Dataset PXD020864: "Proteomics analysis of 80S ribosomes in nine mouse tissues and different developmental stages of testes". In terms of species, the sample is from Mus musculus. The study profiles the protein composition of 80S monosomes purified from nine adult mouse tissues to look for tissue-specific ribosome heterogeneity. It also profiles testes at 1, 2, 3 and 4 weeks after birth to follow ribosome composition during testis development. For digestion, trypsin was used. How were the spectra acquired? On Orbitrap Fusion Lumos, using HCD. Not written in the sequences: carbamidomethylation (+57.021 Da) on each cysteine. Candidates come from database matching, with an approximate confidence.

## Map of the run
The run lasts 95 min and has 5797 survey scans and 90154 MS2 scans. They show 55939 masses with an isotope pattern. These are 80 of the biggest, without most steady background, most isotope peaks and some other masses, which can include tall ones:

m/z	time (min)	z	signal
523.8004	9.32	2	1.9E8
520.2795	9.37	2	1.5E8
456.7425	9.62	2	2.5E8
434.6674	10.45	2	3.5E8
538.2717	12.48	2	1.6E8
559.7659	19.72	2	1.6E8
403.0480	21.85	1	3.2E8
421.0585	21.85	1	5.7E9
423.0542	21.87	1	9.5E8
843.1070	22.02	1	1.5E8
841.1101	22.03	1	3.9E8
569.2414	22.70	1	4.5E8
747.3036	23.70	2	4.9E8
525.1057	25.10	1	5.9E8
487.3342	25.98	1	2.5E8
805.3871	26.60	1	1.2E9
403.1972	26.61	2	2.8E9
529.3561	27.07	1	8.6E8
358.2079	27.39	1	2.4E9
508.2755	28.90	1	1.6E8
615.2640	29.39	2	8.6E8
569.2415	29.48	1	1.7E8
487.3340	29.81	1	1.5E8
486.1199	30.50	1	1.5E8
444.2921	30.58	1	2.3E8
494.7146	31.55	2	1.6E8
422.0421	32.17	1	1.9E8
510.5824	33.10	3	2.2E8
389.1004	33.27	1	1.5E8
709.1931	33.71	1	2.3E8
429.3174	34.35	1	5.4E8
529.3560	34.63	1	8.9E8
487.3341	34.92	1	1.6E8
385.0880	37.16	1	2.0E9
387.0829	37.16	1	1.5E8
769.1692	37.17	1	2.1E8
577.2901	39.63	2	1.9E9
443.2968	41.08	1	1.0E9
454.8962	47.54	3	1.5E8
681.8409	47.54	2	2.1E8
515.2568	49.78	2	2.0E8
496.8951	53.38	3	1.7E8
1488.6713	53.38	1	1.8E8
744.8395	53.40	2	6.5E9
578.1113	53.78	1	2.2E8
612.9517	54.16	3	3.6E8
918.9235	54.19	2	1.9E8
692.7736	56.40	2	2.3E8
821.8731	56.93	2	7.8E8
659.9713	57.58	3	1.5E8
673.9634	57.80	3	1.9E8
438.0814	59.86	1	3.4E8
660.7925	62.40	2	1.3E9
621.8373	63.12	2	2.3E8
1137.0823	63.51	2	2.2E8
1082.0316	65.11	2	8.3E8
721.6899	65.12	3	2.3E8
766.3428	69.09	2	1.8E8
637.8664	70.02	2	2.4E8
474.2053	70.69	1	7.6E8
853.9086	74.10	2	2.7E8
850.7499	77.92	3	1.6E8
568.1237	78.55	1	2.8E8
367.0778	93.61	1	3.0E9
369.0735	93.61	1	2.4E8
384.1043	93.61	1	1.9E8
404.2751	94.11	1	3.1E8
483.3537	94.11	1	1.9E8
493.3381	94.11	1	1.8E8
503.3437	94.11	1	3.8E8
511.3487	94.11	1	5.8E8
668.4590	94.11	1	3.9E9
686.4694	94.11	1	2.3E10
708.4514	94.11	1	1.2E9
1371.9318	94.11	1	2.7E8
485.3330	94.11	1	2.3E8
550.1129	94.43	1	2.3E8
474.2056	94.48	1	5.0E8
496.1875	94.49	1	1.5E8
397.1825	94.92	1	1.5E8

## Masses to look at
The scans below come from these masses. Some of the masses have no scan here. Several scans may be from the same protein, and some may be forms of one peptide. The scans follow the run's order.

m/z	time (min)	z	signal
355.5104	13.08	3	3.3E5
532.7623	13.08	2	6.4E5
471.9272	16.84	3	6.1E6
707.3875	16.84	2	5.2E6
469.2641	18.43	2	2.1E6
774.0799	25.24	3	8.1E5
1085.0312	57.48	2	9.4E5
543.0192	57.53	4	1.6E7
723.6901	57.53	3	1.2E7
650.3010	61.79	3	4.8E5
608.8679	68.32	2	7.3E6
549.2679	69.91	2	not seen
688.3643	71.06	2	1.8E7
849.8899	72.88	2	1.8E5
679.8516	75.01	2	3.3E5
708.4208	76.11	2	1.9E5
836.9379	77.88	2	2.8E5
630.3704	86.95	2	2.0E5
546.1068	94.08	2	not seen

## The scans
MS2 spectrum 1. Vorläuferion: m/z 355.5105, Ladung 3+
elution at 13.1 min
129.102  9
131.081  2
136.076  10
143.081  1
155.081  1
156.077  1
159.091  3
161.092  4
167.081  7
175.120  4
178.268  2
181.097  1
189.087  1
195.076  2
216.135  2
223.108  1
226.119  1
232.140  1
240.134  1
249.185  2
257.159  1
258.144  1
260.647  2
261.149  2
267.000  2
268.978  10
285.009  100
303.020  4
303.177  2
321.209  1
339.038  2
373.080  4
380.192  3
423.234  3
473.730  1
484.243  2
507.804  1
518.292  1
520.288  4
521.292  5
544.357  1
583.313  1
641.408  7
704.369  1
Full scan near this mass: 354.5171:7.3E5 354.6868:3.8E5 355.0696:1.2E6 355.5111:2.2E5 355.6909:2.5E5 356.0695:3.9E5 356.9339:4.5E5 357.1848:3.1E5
ID: TQMWDKQK (highly likely)
Peak identities:
129.102  9 (y1-18)
131.081  2 (?)
136.076  10 (?)
143.081  1 (?)
155.081  1 (?)
156.077  1 (?)
159.091  3 (imm(W))
161.092  4 (?)
167.081  7 (?)
175.120  4 (?)
178.268  2 (?)
181.097  1 (?)
189.087  1 (?)
195.076  2 (?)
216.135  2 (?)
223.108  1 (?)
226.119  1 (?)
232.140  1 (?)
240.134  1 (?)
249.185  2 (?)
257.159  1 (y2-18)
258.144  1 (y2-17)
260.647  2 (?)
261.149  2 (?)
267.000  2 (?)
268.978  10 (?)
285.009  100 (?)
303.020  4 (?)
303.177  2 (?)
321.209  1 (?)
339.038  2 (?)
373.080  4 (?)
380.192  3 (?)
423.234  3 (?)
473.730  1 (y7-17^2)
484.243  2 (?)
507.804  1 (?)
518.292  1 (y4)
520.288  4 (?)
521.292  5 (?)
544.357  1 (?)
583.313  1 (?)
641.408  7 (?)
704.369  1 (y5)

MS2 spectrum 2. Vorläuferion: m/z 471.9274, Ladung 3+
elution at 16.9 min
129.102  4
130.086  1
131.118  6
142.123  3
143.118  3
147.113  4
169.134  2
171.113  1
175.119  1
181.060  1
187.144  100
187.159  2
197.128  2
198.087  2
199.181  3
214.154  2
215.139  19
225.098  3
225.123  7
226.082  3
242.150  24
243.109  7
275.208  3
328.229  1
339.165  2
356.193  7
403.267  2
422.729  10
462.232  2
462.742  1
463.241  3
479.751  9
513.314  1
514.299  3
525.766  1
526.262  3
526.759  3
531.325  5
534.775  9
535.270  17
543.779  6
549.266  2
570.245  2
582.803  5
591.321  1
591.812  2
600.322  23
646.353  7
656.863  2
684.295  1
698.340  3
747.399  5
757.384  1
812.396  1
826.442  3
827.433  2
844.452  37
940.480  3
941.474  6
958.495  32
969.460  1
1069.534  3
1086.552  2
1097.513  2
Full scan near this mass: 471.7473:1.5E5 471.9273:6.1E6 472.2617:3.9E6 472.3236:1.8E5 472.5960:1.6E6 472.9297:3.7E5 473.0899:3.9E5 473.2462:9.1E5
ID: TIIQNPTDQQKK (almost certain)
Peak identities:
129.102  4 (y1-18)
130.086  1 (y1-17)
131.118  6 (?)
142.123  3 (?)
143.118  3 (?)
147.113  4 (y1)
169.134  2 (?)
171.113  1 (?)
175.119  1 (?)
181.060  1 (?)
187.144  100 (a2)
187.159  2 (?)
197.128  2 (b2-18)
198.087  2 (?)
199.181  3 (?)
214.154  2 (internal-IQ-28)
215.139  19 (b2)
225.098  3 (?)
225.123  7 (?)
226.082  3 (?)
242.150  24 (internal-IQ)
243.109  7 (internal-QN)
275.208  3 (y2)
328.229  1 (?)
339.165  2 (?)
356.193  7 (internal-IQN)
403.267  2 (y3)
422.729  10 (y7^2)
462.232  2 (?)
462.742  1 (?)
463.241  3 (?)
479.751  9 (y8^2)
513.314  1 (y4-18)
514.299  3 (y4-17)
525.766  1 (?)
526.262  3 (?)
526.759  3 (?)
531.325  5 (y4)
534.775  9 (y9-18^2)
535.270  17 (y9-17^2)
543.779  6 (y9^2)
549.266  2 (?)
570.245  2 (?)
582.803  5 (?)
591.321  1 (y10-18^2)
591.812  2 (y10-17^2)
600.322  23 (y10^2)
646.353  7 (y5)
656.863  2 (y11^2)
684.295  1 (?)
698.340  3 (?)
747.399  5 (y6)
757.384  1 (?)
812.396  1 (?)
826.442  3 (y7-18)
827.433  2 (y7-17)
844.452  37 (y7)
940.480  3 (y8-18)
941.474  6 (y8-17)
958.495  32 (y8)
969.460  1 (?)
1069.534  3 (y9-17)
1086.552  2 (y9)
1097.513  2 (?)

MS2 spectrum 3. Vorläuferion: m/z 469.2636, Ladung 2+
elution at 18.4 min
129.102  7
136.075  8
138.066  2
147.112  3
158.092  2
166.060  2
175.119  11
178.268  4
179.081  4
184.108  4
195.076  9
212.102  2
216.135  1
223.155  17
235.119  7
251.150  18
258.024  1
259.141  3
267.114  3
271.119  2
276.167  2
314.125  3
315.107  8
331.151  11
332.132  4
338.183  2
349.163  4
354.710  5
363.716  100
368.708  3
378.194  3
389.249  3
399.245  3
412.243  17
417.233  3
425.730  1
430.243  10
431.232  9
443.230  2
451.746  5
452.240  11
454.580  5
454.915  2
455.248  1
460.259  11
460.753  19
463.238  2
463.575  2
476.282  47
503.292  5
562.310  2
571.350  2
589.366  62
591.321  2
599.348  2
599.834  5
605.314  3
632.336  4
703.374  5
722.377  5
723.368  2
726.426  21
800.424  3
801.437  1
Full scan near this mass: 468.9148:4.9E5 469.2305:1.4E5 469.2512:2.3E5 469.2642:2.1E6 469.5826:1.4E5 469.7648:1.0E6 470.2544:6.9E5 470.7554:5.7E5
ID: NPHLSLTR (almost certain)
Peak identities:
129.102  7 (?)
136.075  8 (?)
138.066  2 (?)
147.112  3 (?)
158.092  2 (y1-17)
166.060  2 (?)
175.119  11 (y1)
178.268  4 (?)
179.081  4 (?)
184.108  4 (a2)
195.076  9 (b2-17)
212.102  2 (b2)
216.135  1 (?)
223.155  17 (internal-HL-28)
235.119  7 (internal-PH)
251.150  18 (internal-HL)
258.024  1 (?)
259.141  3 (y2-17)
267.114  3 (?)
271.119  2 (?)
276.167  2 (y2)
314.125  3 (?)
315.107  8 (?)
331.151  11 (b3-18)
332.132  4 (b3-17)
338.183  2 (internal-HLS)
349.163  4 (b3)
354.710  5 (y6-18^2)
363.716  100 (y6^2)
368.708  3 (?)
378.194  3 (?)
389.249  3 (y3)
399.245  3 (?)
412.243  17 (y7^2)
417.233  3 (?)
425.730  1 (?)
430.243  10 (?)
431.232  9 (?)
443.230  2 (?)
451.746  5 (?)
452.240  11 (?)
454.580  5 (?)
454.915  2 (?)
455.248  1 (?)
460.259  11 (precursor-18^2)
460.753  19 (precursor-17^2)
463.238  2 (?)
463.575  2 (?)
476.282  47 (y4)
503.292  5 (?)
562.310  2 (?)
571.350  2 (y5-18)
589.366  62 (y5)
591.321  2 (?)
599.348  2 (?)
599.834  5 (?)
605.314  3 (?)
632.336  4 (?)
703.374  5 (?)
722.377  5 (?)
723.368  2 (?)
726.426  21 (y6)
800.424  3 (?)
801.437  1 (?)

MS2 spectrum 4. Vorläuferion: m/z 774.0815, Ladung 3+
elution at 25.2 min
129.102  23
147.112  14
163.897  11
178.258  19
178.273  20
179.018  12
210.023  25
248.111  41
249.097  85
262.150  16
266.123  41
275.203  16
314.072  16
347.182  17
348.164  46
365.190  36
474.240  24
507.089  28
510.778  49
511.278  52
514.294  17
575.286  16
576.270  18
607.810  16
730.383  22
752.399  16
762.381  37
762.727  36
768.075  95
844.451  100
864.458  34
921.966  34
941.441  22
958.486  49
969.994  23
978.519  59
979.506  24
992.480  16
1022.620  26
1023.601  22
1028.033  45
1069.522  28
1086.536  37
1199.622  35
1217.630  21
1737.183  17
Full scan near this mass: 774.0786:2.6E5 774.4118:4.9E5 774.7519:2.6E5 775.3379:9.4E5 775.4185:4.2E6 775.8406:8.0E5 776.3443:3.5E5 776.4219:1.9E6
Compared with scan 2, this peptide measures about 906.46 Da heavier. The peaks in common include that scan's y1, y2, y7, y8 and y9.
ID: QHVIDGEKTIIQNPTDQQKK (almost certain)
Peak identities:
129.102  23 (y1-18)
147.112  14 (y1)
163.897  11 (?)
178.258  19 (?)
178.273  20 (?)
179.018  12 (?)
210.023  25 (?)
248.111  41 (b2-18)
249.097  85 (b2-17)
262.150  16 (?)
266.123  41 (b2)
275.203  16 (y2)
314.072  16 (?)
347.182  17 (b3-18)
348.164  46 (b3-17)
365.190  36 (b3)
474.240  24 (?)
507.089  28 (?)
510.778  49 (?)
511.278  52 (?)
514.294  17 (y4-17)
575.286  16 (b5-18)
576.270  18 (b5-17)
607.810  16 (?)
730.383  22 (y6-17)
752.399  16 (?)
762.381  37 (?)
762.727  36 (?)
768.075  95 (precursor-18^3)
844.451  100 (y7)
864.458  34 (y15^2)
921.966  34 (y16^2)
941.441  22 (y8-17)
958.486  49 (y8)
969.994  23 (y17-17^2)
978.519  59 (y17^2)
979.506  24 (?)
992.480  16 (?)
1022.620  26 (?)
1023.601  22 (?)
1028.033  45 (y18^2)
1069.522  28 (y9-17)
1086.536  37 (y9)
1199.622  35 (y10)
1217.630  21 (b11-17)
1737.183  17 (?)

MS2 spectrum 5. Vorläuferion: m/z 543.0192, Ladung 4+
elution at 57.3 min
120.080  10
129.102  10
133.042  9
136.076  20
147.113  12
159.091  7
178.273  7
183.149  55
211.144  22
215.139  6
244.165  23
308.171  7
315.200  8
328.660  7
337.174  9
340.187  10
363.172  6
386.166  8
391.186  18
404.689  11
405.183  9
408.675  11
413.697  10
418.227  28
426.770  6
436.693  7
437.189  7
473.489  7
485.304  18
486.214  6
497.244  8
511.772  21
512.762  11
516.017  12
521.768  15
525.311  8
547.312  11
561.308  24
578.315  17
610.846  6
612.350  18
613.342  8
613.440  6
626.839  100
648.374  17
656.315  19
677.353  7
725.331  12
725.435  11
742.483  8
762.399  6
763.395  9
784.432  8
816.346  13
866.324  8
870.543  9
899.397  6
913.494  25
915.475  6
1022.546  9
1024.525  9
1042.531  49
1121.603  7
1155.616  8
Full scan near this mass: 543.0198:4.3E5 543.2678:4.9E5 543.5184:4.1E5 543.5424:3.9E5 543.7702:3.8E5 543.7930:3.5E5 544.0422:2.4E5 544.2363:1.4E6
ID: VAHSFNCTPIEGMLSHQLK (almost certain)
Peak identities:
120.080  10 (imm(F))
129.102  10 (y1-18)
133.042  9 (imm(C(cam)))
136.076  20 (?)
147.113  12 (y1)
159.091  7 (?)
178.273  7 (?)
183.149  55 (internal-PI-28)
211.144  22 (internal-PI)
215.139  6 (?)
244.165  23 (?)
308.171  7 (b3)
315.200  8 (?)
328.660  7 (b6^2)
337.174  9 (?)
340.187  10 (internal-PIE)
363.172  6 (?)
386.166  8 (?)
391.186  18 (?)
404.689  11 (?)
405.183  9 (?)
408.675  11 (b7^2)
413.697  10 (?)
418.227  28 (y11^3)
426.770  6 (?)
436.693  7 (?)
437.189  7 (?)
473.489  7 (?)
485.304  18 (?)
486.214  6 (?)
497.244  8 (?)
511.772  21 (?)
512.762  11 (y9-18^2)
516.017  12 (?)
521.768  15 (y9^2)
525.311  8 (y4)
547.312  11 (?)
561.308  24 (?)
578.315  17 (y10^2)
610.846  6 (?)
612.350  18 (y5)
613.342  8 (?)
613.440  6 (?)
626.839  100 (y11^2)
648.374  17 (?)
656.315  19 (b6)
677.353  7 (y12^2)
725.331  12 (?)
725.435  11 (y6)
742.483  8 (?)
762.399  6 (?)
763.395  9 (?)
784.432  8 (?)
816.346  13 (b7)
866.324  8 (?)
870.543  9 (?)
899.397  6 (?)
913.494  25 (y8)
915.475  6 (?)
1022.546  9 (?)
1024.525  9 (y9-18)
1042.531  49 (y9)
1121.603  7 (?)
1155.616  8 (y10)

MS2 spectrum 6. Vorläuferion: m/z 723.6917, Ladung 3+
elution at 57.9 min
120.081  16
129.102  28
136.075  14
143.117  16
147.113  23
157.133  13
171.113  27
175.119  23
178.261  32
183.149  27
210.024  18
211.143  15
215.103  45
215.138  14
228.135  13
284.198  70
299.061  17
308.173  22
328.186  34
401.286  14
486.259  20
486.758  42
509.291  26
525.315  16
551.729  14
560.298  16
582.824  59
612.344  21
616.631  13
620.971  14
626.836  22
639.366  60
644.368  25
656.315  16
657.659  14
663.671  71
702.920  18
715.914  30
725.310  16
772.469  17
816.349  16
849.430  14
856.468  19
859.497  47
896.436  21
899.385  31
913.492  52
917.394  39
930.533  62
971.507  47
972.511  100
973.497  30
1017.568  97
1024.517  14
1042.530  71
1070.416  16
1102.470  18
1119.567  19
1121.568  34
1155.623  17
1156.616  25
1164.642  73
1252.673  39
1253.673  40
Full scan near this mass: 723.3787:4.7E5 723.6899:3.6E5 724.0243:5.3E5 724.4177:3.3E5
Same neutral mass as scan 5, in a different charge state. Shared peaks include scan 5's b7, y1, y4, y5, y8, y9, y10 and y11^2.
ID: VAHSFNCTPIEGMLSHQLK (almost certain)
Peak identities:
120.081  16 (imm(F))
129.102  28 (y1-18)
136.075  14 (?)
143.117  16 (a2)
147.113  23 (y1)
157.133  13 (?)
171.113  27 (b2)
175.119  23 (?)
178.261  32 (?)
183.149  27 (?)
210.024  18 (?)
211.143  15 (?)
215.103  45 (?)
215.138  14 (?)
228.135  13 (?)
284.198  70 (?)
299.061  17 (?)
308.173  22 (b3)
328.186  34 (?)
401.286  14 (?)
486.259  20 (?)
486.758  42 (?)
509.291  26 (?)
525.315  16 (y4)
551.729  14 (?)
560.298  16 (?)
582.824  59 (?)
612.344  21 (y5)
616.631  13 (?)
620.971  14 (?)
626.836  22 (y11^2)
639.366  60 (?)
644.368  25 (?)
656.315  16 (b6)
657.659  14 (?)
663.671  71 (?)
702.920  18 (?)
715.914  30 (?)
725.310  16 (?)
772.469  17 (?)
816.349  16 (b7)
849.430  14 (?)
856.468  19 (y7)
859.497  47 (?)
896.436  21 (?)
899.385  31 (b8-18)
913.492  52 (y8)
917.394  39 (b8)
930.533  62 (?)
971.507  47 (?)
972.511  100 (?)
973.497  30 (?)
1017.568  97 (?)
1024.517  14 (y9-18)
1042.530  71 (y9)
1070.416  16 (?)
1102.470  18 (?)
1119.567  19 (?)
1121.568  34 (?)
1155.623  17 (y10)
1156.616  25 (?)
1164.642  73 (?)
1252.673  39 (y11)
1253.673  40 (y11 13C)

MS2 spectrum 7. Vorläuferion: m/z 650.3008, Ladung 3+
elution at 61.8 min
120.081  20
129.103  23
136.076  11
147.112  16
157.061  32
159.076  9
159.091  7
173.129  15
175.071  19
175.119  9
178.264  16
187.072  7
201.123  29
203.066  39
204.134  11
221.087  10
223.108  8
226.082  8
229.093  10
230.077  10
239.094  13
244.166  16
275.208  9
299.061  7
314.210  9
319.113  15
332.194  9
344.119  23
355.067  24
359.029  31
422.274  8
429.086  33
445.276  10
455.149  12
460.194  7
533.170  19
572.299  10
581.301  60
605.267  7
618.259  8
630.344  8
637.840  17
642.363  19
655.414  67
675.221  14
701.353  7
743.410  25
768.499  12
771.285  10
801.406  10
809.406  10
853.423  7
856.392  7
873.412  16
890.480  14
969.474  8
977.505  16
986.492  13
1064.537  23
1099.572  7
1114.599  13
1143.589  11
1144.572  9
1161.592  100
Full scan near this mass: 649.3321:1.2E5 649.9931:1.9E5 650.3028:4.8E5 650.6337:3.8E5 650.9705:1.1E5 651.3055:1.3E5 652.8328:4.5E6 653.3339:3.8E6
ID: SDENNDLPSSFTGYFKK (almost certain)
Peak identities:
120.081  20 (imm(F))
129.103  23 (y1-18)
136.076  11 (imm(Y))
147.112  16 (y1)
157.061  32 (?)
159.076  9 (internal-TG)
159.091  7 (?)
173.129  15 (?)
175.071  19 (a2)
175.119  9 (?)
178.264  16 (?)
187.072  7 (?)
201.123  29 (?)
203.066  39 (b2)
204.134  11 (?)
221.087  10 (?)
223.108  8 (?)
226.082  8 (?)
229.093  10 (internal-NN)
230.077  10 (internal-ND)
239.094  13 (?)
244.166  16 (?)
275.208  9 (y2)
299.061  7 (?)
314.210  9 (?)
319.113  15 (?)
332.194  9 (?)
344.119  23 (internal-NND)
355.067  24 (?)
359.029  31 (?)
422.274  8 (y3)
429.086  33 (?)
445.276  10 (?)
455.149  12 (?)
460.194  7 (?)
533.170  19 (?)
572.299  10 (y10-18^2)
581.301  60 (y10^2)
605.267  7 (?)
618.259  8 (?)
630.344  8 (?)
637.840  17 (y11^2)
642.363  19 (y5)
655.414  67 (?)
675.221  14 (b6)
701.353  7 (?)
743.410  25 (y6)
768.499  12 (?)
771.285  10 (b7-17)
801.406  10 (?)
809.406  10 (y14^2)
853.423  7 (?)
856.392  7 (?)
873.412  16 (?)
890.480  14 (y7)
969.474  8 (?)
977.505  16 (y8)
986.492  13 (?)
1064.537  23 (y9)
1099.572  7 (?)
1114.599  13 (?)
1143.589  11 (y10-18)
1144.572  9 (y10-17)
1161.592  100 (y10)

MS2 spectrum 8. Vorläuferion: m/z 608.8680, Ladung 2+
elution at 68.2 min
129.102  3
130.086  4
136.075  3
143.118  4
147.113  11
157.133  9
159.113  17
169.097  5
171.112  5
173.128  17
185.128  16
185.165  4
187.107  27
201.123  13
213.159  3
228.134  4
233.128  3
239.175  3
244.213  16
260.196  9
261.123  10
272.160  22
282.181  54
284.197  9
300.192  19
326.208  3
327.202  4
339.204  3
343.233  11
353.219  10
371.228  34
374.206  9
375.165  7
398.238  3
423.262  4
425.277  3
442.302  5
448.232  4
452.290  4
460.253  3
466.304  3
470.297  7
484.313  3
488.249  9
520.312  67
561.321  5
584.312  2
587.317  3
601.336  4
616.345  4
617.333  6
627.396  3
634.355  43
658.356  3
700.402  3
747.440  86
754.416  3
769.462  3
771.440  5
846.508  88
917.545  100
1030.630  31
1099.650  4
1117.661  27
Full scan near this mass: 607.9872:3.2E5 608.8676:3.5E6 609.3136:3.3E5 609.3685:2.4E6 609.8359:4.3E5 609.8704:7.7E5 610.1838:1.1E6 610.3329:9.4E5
ID: VSLAVLNPYIK (almost certain)
Peak identities:
129.102  3 (y1-18)
130.086  4 (y1-17)
136.075  3 (imm(Y))
143.118  4 (internal-AV-28)
147.113  11 (y1)
157.133  9 (internal-LA-28)
159.113  17 (a2)
169.097  5 (b2-18)
171.112  5 (internal-AV)
173.128  17 (internal-SL-28)
185.128  16 (internal-LA)
185.165  4 (internal-VL-28)
187.107  27 (b2)
201.123  13 (internal-SL)
213.159  3 (internal-VL)
228.134  4 (internal-LN)
233.128  3 (internal-PY-28)
239.175  3 (?)
244.213  16 (?)
260.196  9 (y2)
261.123  10 (internal-PY)
272.160  22 (internal-SLA)
282.181  54 (b3-18)
284.197  9 (internal-LAV)
300.192  19 (b3)
326.208  3 (?)
327.202  4 (internal-VLN)
339.204  3 (?)
343.233  11 (a4)
353.219  10 (b4-18)
371.228  34 (b4)
374.206  9 (internal-PYI)
375.165  7 (internal-NPY)
398.238  3 (internal-AVLN)
423.262  4 (y3)
425.277  3 (?)
442.302  5 (a5)
448.232  4 (?)
452.290  4 (b5-18)
460.253  3 (?)
466.304  3 (?)
470.297  7 (b5)
484.313  3 (?)
488.249  9 (internal-LNPY)
520.312  67 (y4)
561.321  5 (?)
584.312  2 (?)
587.317  3 (?)
601.336  4 (?)
616.345  4 (?)
617.333  6 (y5-17)
627.396  3 (?)
634.355  43 (y5)
658.356  3 (?)
700.402  3 (?)
747.440  86 (y6)
754.416  3 (?)
769.462  3 (?)
771.440  5 (?)
846.508  88 (y7)
917.545  100 (y8)
1030.630  31 (y9)
1099.650  4 (y10-18)
1117.661  27 (y10)

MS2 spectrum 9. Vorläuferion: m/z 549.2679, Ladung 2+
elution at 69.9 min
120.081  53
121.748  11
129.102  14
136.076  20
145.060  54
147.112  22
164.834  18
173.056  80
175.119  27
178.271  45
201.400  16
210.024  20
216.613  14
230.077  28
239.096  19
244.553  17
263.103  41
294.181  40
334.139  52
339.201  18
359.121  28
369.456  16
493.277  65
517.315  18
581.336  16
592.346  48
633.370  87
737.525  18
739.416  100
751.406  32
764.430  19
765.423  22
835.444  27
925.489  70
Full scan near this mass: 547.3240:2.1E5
ID: (carb)-EGEFVAQFK (highly likely)
Peak identities:
120.081  53 (imm(F))
121.748  11 (?)
129.102  14 (y1-18)
136.076  20 (?)
145.060  54 (a1)
147.112  22 (y1)
164.834  18 (?)
173.056  80 (b1)
175.119  27 (?)
178.271  45 (?)
201.400  16 (?)
210.024  20 (?)
216.613  14 (?)
230.077  28 (b2)
239.096  19 (?)
244.553  17 (?)
263.103  41 (?)
294.181  40 (y2)
334.139  52 (internal-GEF)
339.201  18 (?)
359.121  28 (b3)
369.456  16 (?)
493.277  65 (y4)
517.315  18 (?)
581.336  16 (?)
592.346  48 (y5)
633.370  87 (?)
737.525  18 (?)
739.416  100 (y6)
751.406  32 (?)
764.430  19 (?)
765.423  22 (?)
835.444  27 (?)
925.489  70 (y8)

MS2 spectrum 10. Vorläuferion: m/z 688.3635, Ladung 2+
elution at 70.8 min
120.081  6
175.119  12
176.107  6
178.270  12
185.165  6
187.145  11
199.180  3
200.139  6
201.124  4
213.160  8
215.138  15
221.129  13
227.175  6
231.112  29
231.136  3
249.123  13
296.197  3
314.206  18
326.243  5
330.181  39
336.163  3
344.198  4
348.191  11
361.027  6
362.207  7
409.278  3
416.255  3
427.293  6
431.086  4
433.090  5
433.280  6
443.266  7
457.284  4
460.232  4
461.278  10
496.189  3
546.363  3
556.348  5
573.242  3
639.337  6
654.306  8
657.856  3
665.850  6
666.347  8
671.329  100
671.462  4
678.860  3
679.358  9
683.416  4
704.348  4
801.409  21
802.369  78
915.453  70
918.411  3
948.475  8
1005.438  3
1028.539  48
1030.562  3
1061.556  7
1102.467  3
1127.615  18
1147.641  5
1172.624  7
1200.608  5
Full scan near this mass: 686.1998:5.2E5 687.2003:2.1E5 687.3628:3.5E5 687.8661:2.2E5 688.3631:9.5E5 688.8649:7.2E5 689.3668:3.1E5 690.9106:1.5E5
ID: FTVLLMPNGPMR (almost certain)
Peak identities:
120.081  6 (imm(F))
175.119  12 (y1)
176.107  6 (?)
178.270  12 (?)
185.165  6 (internal-VL-28)
187.145  11 (?)
199.180  3 (internal-LL-28)
200.139  6 (?)
201.124  4 (internal-TV)
213.160  8 (internal-VL)
215.138  15 (?)
221.129  13 (a2)
227.175  6 (internal-LL)
231.112  29 (b2-18)
231.136  3 (?)
249.123  13 (b2)
296.197  3 (internal-TVL-18)
314.206  18 (internal-TVL)
326.243  5 (internal-VLL)
330.181  39 (b3-18)
336.163  3 (?)
344.198  4 (?)
348.191  11 (b3)
361.027  6 (?)
362.207  7 (?)
409.278  3 (?)
416.255  3 (?)
427.293  6 (internal-TVLL)
431.086  4 (?)
433.090  5 (?)
433.280  6 (a4)
443.266  7 (b4-18)
457.284  4 (internal-VLLM)
460.232  4 (y4)
461.278  10 (b4)
496.189  3 (?)
546.363  3 (?)
556.348  5 (b5-18)
573.242  3 (?)
639.337  6 (?)
654.306  8 (y6-17)
657.856  3 (?)
665.850  6 (?)
666.347  8 (?)
671.329  100 (y6)
671.462  4 (?)
678.860  3 (?)
679.358  9 (precursor-18^2)
683.416  4 (?)
704.348  4 (?)
801.409  21 (?)
802.369  78 (y7)
915.453  70 (y8)
918.411  3 (?)
948.475  8 (?)
1005.438  3 (?)
1028.539  48 (y9)
1030.562  3 (?)
1061.556  7 (?)
1102.467  3 (?)
1127.615  18 (y10)
1147.641  5 (?)
1172.624  7 (?)
1200.608  5 (?)

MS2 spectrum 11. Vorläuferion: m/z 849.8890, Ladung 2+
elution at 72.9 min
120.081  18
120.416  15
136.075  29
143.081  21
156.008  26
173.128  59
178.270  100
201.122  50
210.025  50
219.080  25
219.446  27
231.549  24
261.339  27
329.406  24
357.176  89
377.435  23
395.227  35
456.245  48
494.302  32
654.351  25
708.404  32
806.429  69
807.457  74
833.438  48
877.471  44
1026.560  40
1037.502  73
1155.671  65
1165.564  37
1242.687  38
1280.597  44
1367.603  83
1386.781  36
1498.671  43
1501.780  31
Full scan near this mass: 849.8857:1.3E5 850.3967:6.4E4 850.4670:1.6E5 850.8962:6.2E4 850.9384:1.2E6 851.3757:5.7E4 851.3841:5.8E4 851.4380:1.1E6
ID: SIMSDQCAGQWFLR (almost certain)
Peak identities:
120.081  18 (imm(F))
120.416  15 (?)
136.075  29 (?)
143.081  21 (?)
156.008  26 (?)
173.128  59 (a2)
178.270  100 (?)
201.122  50 (b2)
210.025  50 (?)
219.080  25 (?)
219.446  27 (?)
231.549  24 (?)
261.339  27 (?)
329.406  24 (?)
357.176  89 (?)
377.435  23 (?)
395.227  35 (?)
456.245  48 (?)
494.302  32 (?)
654.351  25 (?)
708.404  32 (?)
806.429  69 (y6)
807.457  74 (?)
833.438  48 (?)
877.471  44 (y7)
1026.560  40 (?)
1037.502  73 (y8)
1155.671  65 (?)
1165.564  37 (y9)
1242.687  38 (?)
1280.597  44 (y10)
1367.603  83 (y11)
1386.781  36 (?)
1498.671  43 (y12)
1501.780  31 (?)

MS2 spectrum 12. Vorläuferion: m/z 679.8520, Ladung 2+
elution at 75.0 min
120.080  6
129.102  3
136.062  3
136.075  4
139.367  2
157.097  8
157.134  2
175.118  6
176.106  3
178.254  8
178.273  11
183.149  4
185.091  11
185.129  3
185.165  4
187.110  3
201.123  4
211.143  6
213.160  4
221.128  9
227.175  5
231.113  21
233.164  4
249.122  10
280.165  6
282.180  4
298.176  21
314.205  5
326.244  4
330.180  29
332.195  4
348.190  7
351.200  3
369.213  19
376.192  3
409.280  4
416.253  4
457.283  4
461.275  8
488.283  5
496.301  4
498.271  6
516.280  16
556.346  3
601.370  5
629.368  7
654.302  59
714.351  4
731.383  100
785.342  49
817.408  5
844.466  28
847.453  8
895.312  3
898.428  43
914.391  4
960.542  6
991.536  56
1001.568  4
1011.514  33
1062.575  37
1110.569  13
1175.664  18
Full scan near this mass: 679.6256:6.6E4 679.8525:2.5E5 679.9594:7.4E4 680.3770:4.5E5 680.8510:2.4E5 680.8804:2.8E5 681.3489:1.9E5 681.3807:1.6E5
Against scan 10, this peptide measures about 17.02 Da lighter. Recurring here: scan 10's b2, b3, b4 and y1. Shifted by that mass: that scan's y6 to 654.302, y7 to 785.342, y8 to 898.428, y9 to 1011.514, y10 to 1110.569.
ID: FTVLLMPN(-nh3)GPMR (more likely than not)
Peak identities:
120.080  6 (imm(F))
129.102  3 (?)
136.062  3 (?)
136.075  4 (?)
139.367  2 (?)
157.097  8 (?)
157.134  2 (?)
175.118  6 (y1)
176.106  3 (?)
178.254  8 (?)
178.273  11 (?)
183.149  4 (?)
185.091  11 (?)
185.129  3 (?)
185.165  4 (?)
187.110  3 (?)
201.123  4 (?)
211.143  6 (?)
213.160  4 (?)
221.128  9 (a2)
227.175  5 (?)
231.113  21 (b2-18)
233.164  4 (?)
249.122  10 (b2)
280.165  6 (?)
282.180  4 (?)
298.176  21 (?)
314.205  5 (internal-TVL)
326.244  4 (internal-VLL)
330.180  29 (b3-18)
332.195  4 (?)
348.190  7 (b3)
351.200  3 (?)
369.213  19 (?)
376.192  3 (?)
409.280  4 (?)
416.253  4 (?)
457.283  4 (internal-VLLM)
461.275  8 (b4)
488.283  5 (?)
496.301  4 (?)
498.271  6 (?)
516.280  16 (?)
556.346  3 (b5-18)
601.370  5 (?)
629.368  7 (?)
654.302  59 (y6)
714.351  4 (?)
731.383  100 (?)
785.342  49 (y7)
817.408  5 (?)
844.466  28 (?)
847.453  8 (?)
895.312  3 (?)
898.428  43 (y8)
914.391  4 (?)
960.542  6 (?)
991.536  56 (?)
1001.568  4 (?)
1011.514  33 (y9)
1062.575  37 (?)
1110.569  13 (y10)
1175.664  18 (?)

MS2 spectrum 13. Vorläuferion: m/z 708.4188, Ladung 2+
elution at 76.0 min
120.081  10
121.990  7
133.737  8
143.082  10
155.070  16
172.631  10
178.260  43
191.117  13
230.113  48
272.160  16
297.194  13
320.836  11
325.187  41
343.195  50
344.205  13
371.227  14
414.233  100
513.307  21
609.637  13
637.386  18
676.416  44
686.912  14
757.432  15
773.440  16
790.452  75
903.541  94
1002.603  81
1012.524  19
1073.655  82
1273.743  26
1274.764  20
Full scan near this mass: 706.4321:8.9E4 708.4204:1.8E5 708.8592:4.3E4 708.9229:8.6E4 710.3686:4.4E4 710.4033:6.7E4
ID: (carb)-VSLAVLNPYIKR (highly likely)
Peak identities:
120.081  10 (?)
121.990  7 (?)
133.737  8 (?)
143.082  10 (b1)
155.070  16 (?)
172.631  10 (?)
178.260  43 (?)
191.117  13 (?)
230.113  48 (b2)
272.160  16 (internal-SLA)
297.194  13 (?)
320.836  11 (?)
325.187  41 (b3-18)
343.195  50 (b3)
344.205  13 (?)
371.227  14 (internal-SLAV)
414.233  100 (b4)
513.307  21 (b5)
609.637  13 (?)
637.386  18 (y11^2)
676.416  44 (y5)
686.912  14 (?)
757.432  15 (?)
773.440  16 (y6-17)
790.452  75 (y6)
903.541  94 (y7)
1002.603  81 (y8)
1012.524  19 (?)
1073.655  82 (y9)
1273.743  26 (y11)
1274.764  20 (?)

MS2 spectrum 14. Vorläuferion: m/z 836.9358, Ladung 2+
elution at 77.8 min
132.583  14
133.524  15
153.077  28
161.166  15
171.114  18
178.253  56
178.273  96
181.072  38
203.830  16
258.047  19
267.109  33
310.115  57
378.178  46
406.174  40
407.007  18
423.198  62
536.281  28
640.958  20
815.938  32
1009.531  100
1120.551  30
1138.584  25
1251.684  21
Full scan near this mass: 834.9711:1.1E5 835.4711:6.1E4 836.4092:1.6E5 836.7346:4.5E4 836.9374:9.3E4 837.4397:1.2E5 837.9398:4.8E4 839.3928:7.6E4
ID: (carb)-HELLQPFNVLYEK (about even)
Peak identities:
132.583  14 (?)
133.524  15 (?)
153.077  28 (a1)
161.166  15 (?)
171.114  18 (?)
178.253  56 (?)
178.273  96 (?)
181.072  38 (b1)
203.830  16 (?)
258.047  19 (?)
267.109  33 (?)
310.115  57 (b2)
378.178  46 (?)
406.174  40 (?)
407.007  18 (?)
423.198  62 (b3)
536.281  28 (b4)
640.958  20 (?)
815.938  32 (?)
1009.531  100 (y8)
1120.551  30 (?)
1138.584  25 (?)
1251.684  21 (?)

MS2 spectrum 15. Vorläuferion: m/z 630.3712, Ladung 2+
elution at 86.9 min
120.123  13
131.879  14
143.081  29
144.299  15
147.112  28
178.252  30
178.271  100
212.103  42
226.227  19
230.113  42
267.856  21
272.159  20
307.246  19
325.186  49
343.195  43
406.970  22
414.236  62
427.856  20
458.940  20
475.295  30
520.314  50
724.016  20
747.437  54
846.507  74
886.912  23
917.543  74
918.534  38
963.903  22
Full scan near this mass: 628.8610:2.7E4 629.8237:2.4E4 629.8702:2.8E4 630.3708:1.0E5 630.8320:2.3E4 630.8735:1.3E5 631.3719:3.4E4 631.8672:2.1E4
Compared with scan 8, the neutral mass is about 43.01 Da heavier. Shared peaks include scan 8's y1, y4, y6, y7 and y8. Shifted by that mass: scan 8's b2 to 230.113, b3 to 343.195, b4 to 414.236.
ID: (carb)-VSLAVLNPYIK (highly likely)
Peak identities:
120.123  13 (?)
131.879  14 (?)
143.081  29 (b1)
144.299  15 (?)
147.112  28 (y1)
178.252  30 (?)
178.271  100 (?)
212.103  42 (b2-18)
226.227  19 (?)
230.113  42 (b2)
267.856  21 (?)
272.159  20 (internal-SLA)
307.246  19 (?)
325.186  49 (b3-18)
343.195  43 (b3)
406.970  22 (?)
414.236  62 (b4)
427.856  20 (?)
458.940  20 (?)
475.295  30 (?)
520.314  50 (y4)
724.016  20 (?)
747.437  54 (y6)
846.507  74 (y7)
886.912  23 (?)
917.543  74 (y8)
918.534  38 (?)
963.903  22 (?)

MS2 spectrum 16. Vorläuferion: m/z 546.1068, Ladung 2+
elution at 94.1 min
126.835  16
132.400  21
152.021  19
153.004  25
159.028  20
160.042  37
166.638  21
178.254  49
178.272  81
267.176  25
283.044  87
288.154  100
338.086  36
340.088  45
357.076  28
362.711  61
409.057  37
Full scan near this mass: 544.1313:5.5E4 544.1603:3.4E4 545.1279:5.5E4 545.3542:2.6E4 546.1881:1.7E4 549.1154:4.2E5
ID: not identified

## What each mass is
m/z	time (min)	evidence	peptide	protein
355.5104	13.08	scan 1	TQMWDKQK	Tmed4
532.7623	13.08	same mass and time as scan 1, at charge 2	TQMWDKQK	Tmed4
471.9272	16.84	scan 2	TIIQNPTDQQKK	Pa2g4
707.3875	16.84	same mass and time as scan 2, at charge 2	TIIQNPTDQQKK	Pa2g4
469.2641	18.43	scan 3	NPHLSLTR	Cyp1a2 (or a close relative)
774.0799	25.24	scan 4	QHVIDGEKTIIQNPTDQQKK	Pa2g4
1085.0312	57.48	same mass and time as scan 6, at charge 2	VAHSFNCTPIEGMLSHQLK	Pa2g4
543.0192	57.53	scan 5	VAHSFNCTPIEGMLSHQLK	Pa2g4
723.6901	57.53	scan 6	VAHSFNCTPIEGMLSHQLK	Pa2g4
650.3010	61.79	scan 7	SDENNDLPSSFTGYFKK	Iigp1
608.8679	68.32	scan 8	VSLAVLNPYIK	Atp5po
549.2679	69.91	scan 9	(carb)-EGEFVAQFK	Pa2g4
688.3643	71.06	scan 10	FTVLLMPNGPMR	Pa2g4
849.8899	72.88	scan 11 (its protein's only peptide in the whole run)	SIMSDQCAGQWFLR	Gba2 (rests on one peptide)
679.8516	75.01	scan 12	FTVLLMPN(-nh3)GPMR (uncertain)	Pa2g4, if the peptide is right
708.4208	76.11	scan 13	(carb)-VSLAVLNPYIKR	Atp5po
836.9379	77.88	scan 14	(carb)-HELLQPFNVLYEK (only a guess)	Pa2g4, if the peptide is right
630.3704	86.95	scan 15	(carb)-VSLAVLNPYIK	Atp5po
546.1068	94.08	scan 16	unknown	-

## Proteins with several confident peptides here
- Scans 2, 4, 5, 6, 9 and 10: 5 peptides of Proliferation-associated protein 2G4 (Pa2g4, P50580). These scans cover residues 173-211 and 312-332 of its 394 residues. Scans 12 and 14 may belong here too.
- Scans 8, 13 and 15: 2 peptides of ATP synthase peripheral stalk subunit OSCP, mitochondrial (Atp5po, Q9DB20). These scans cover residues 74-85 of its 213 residues.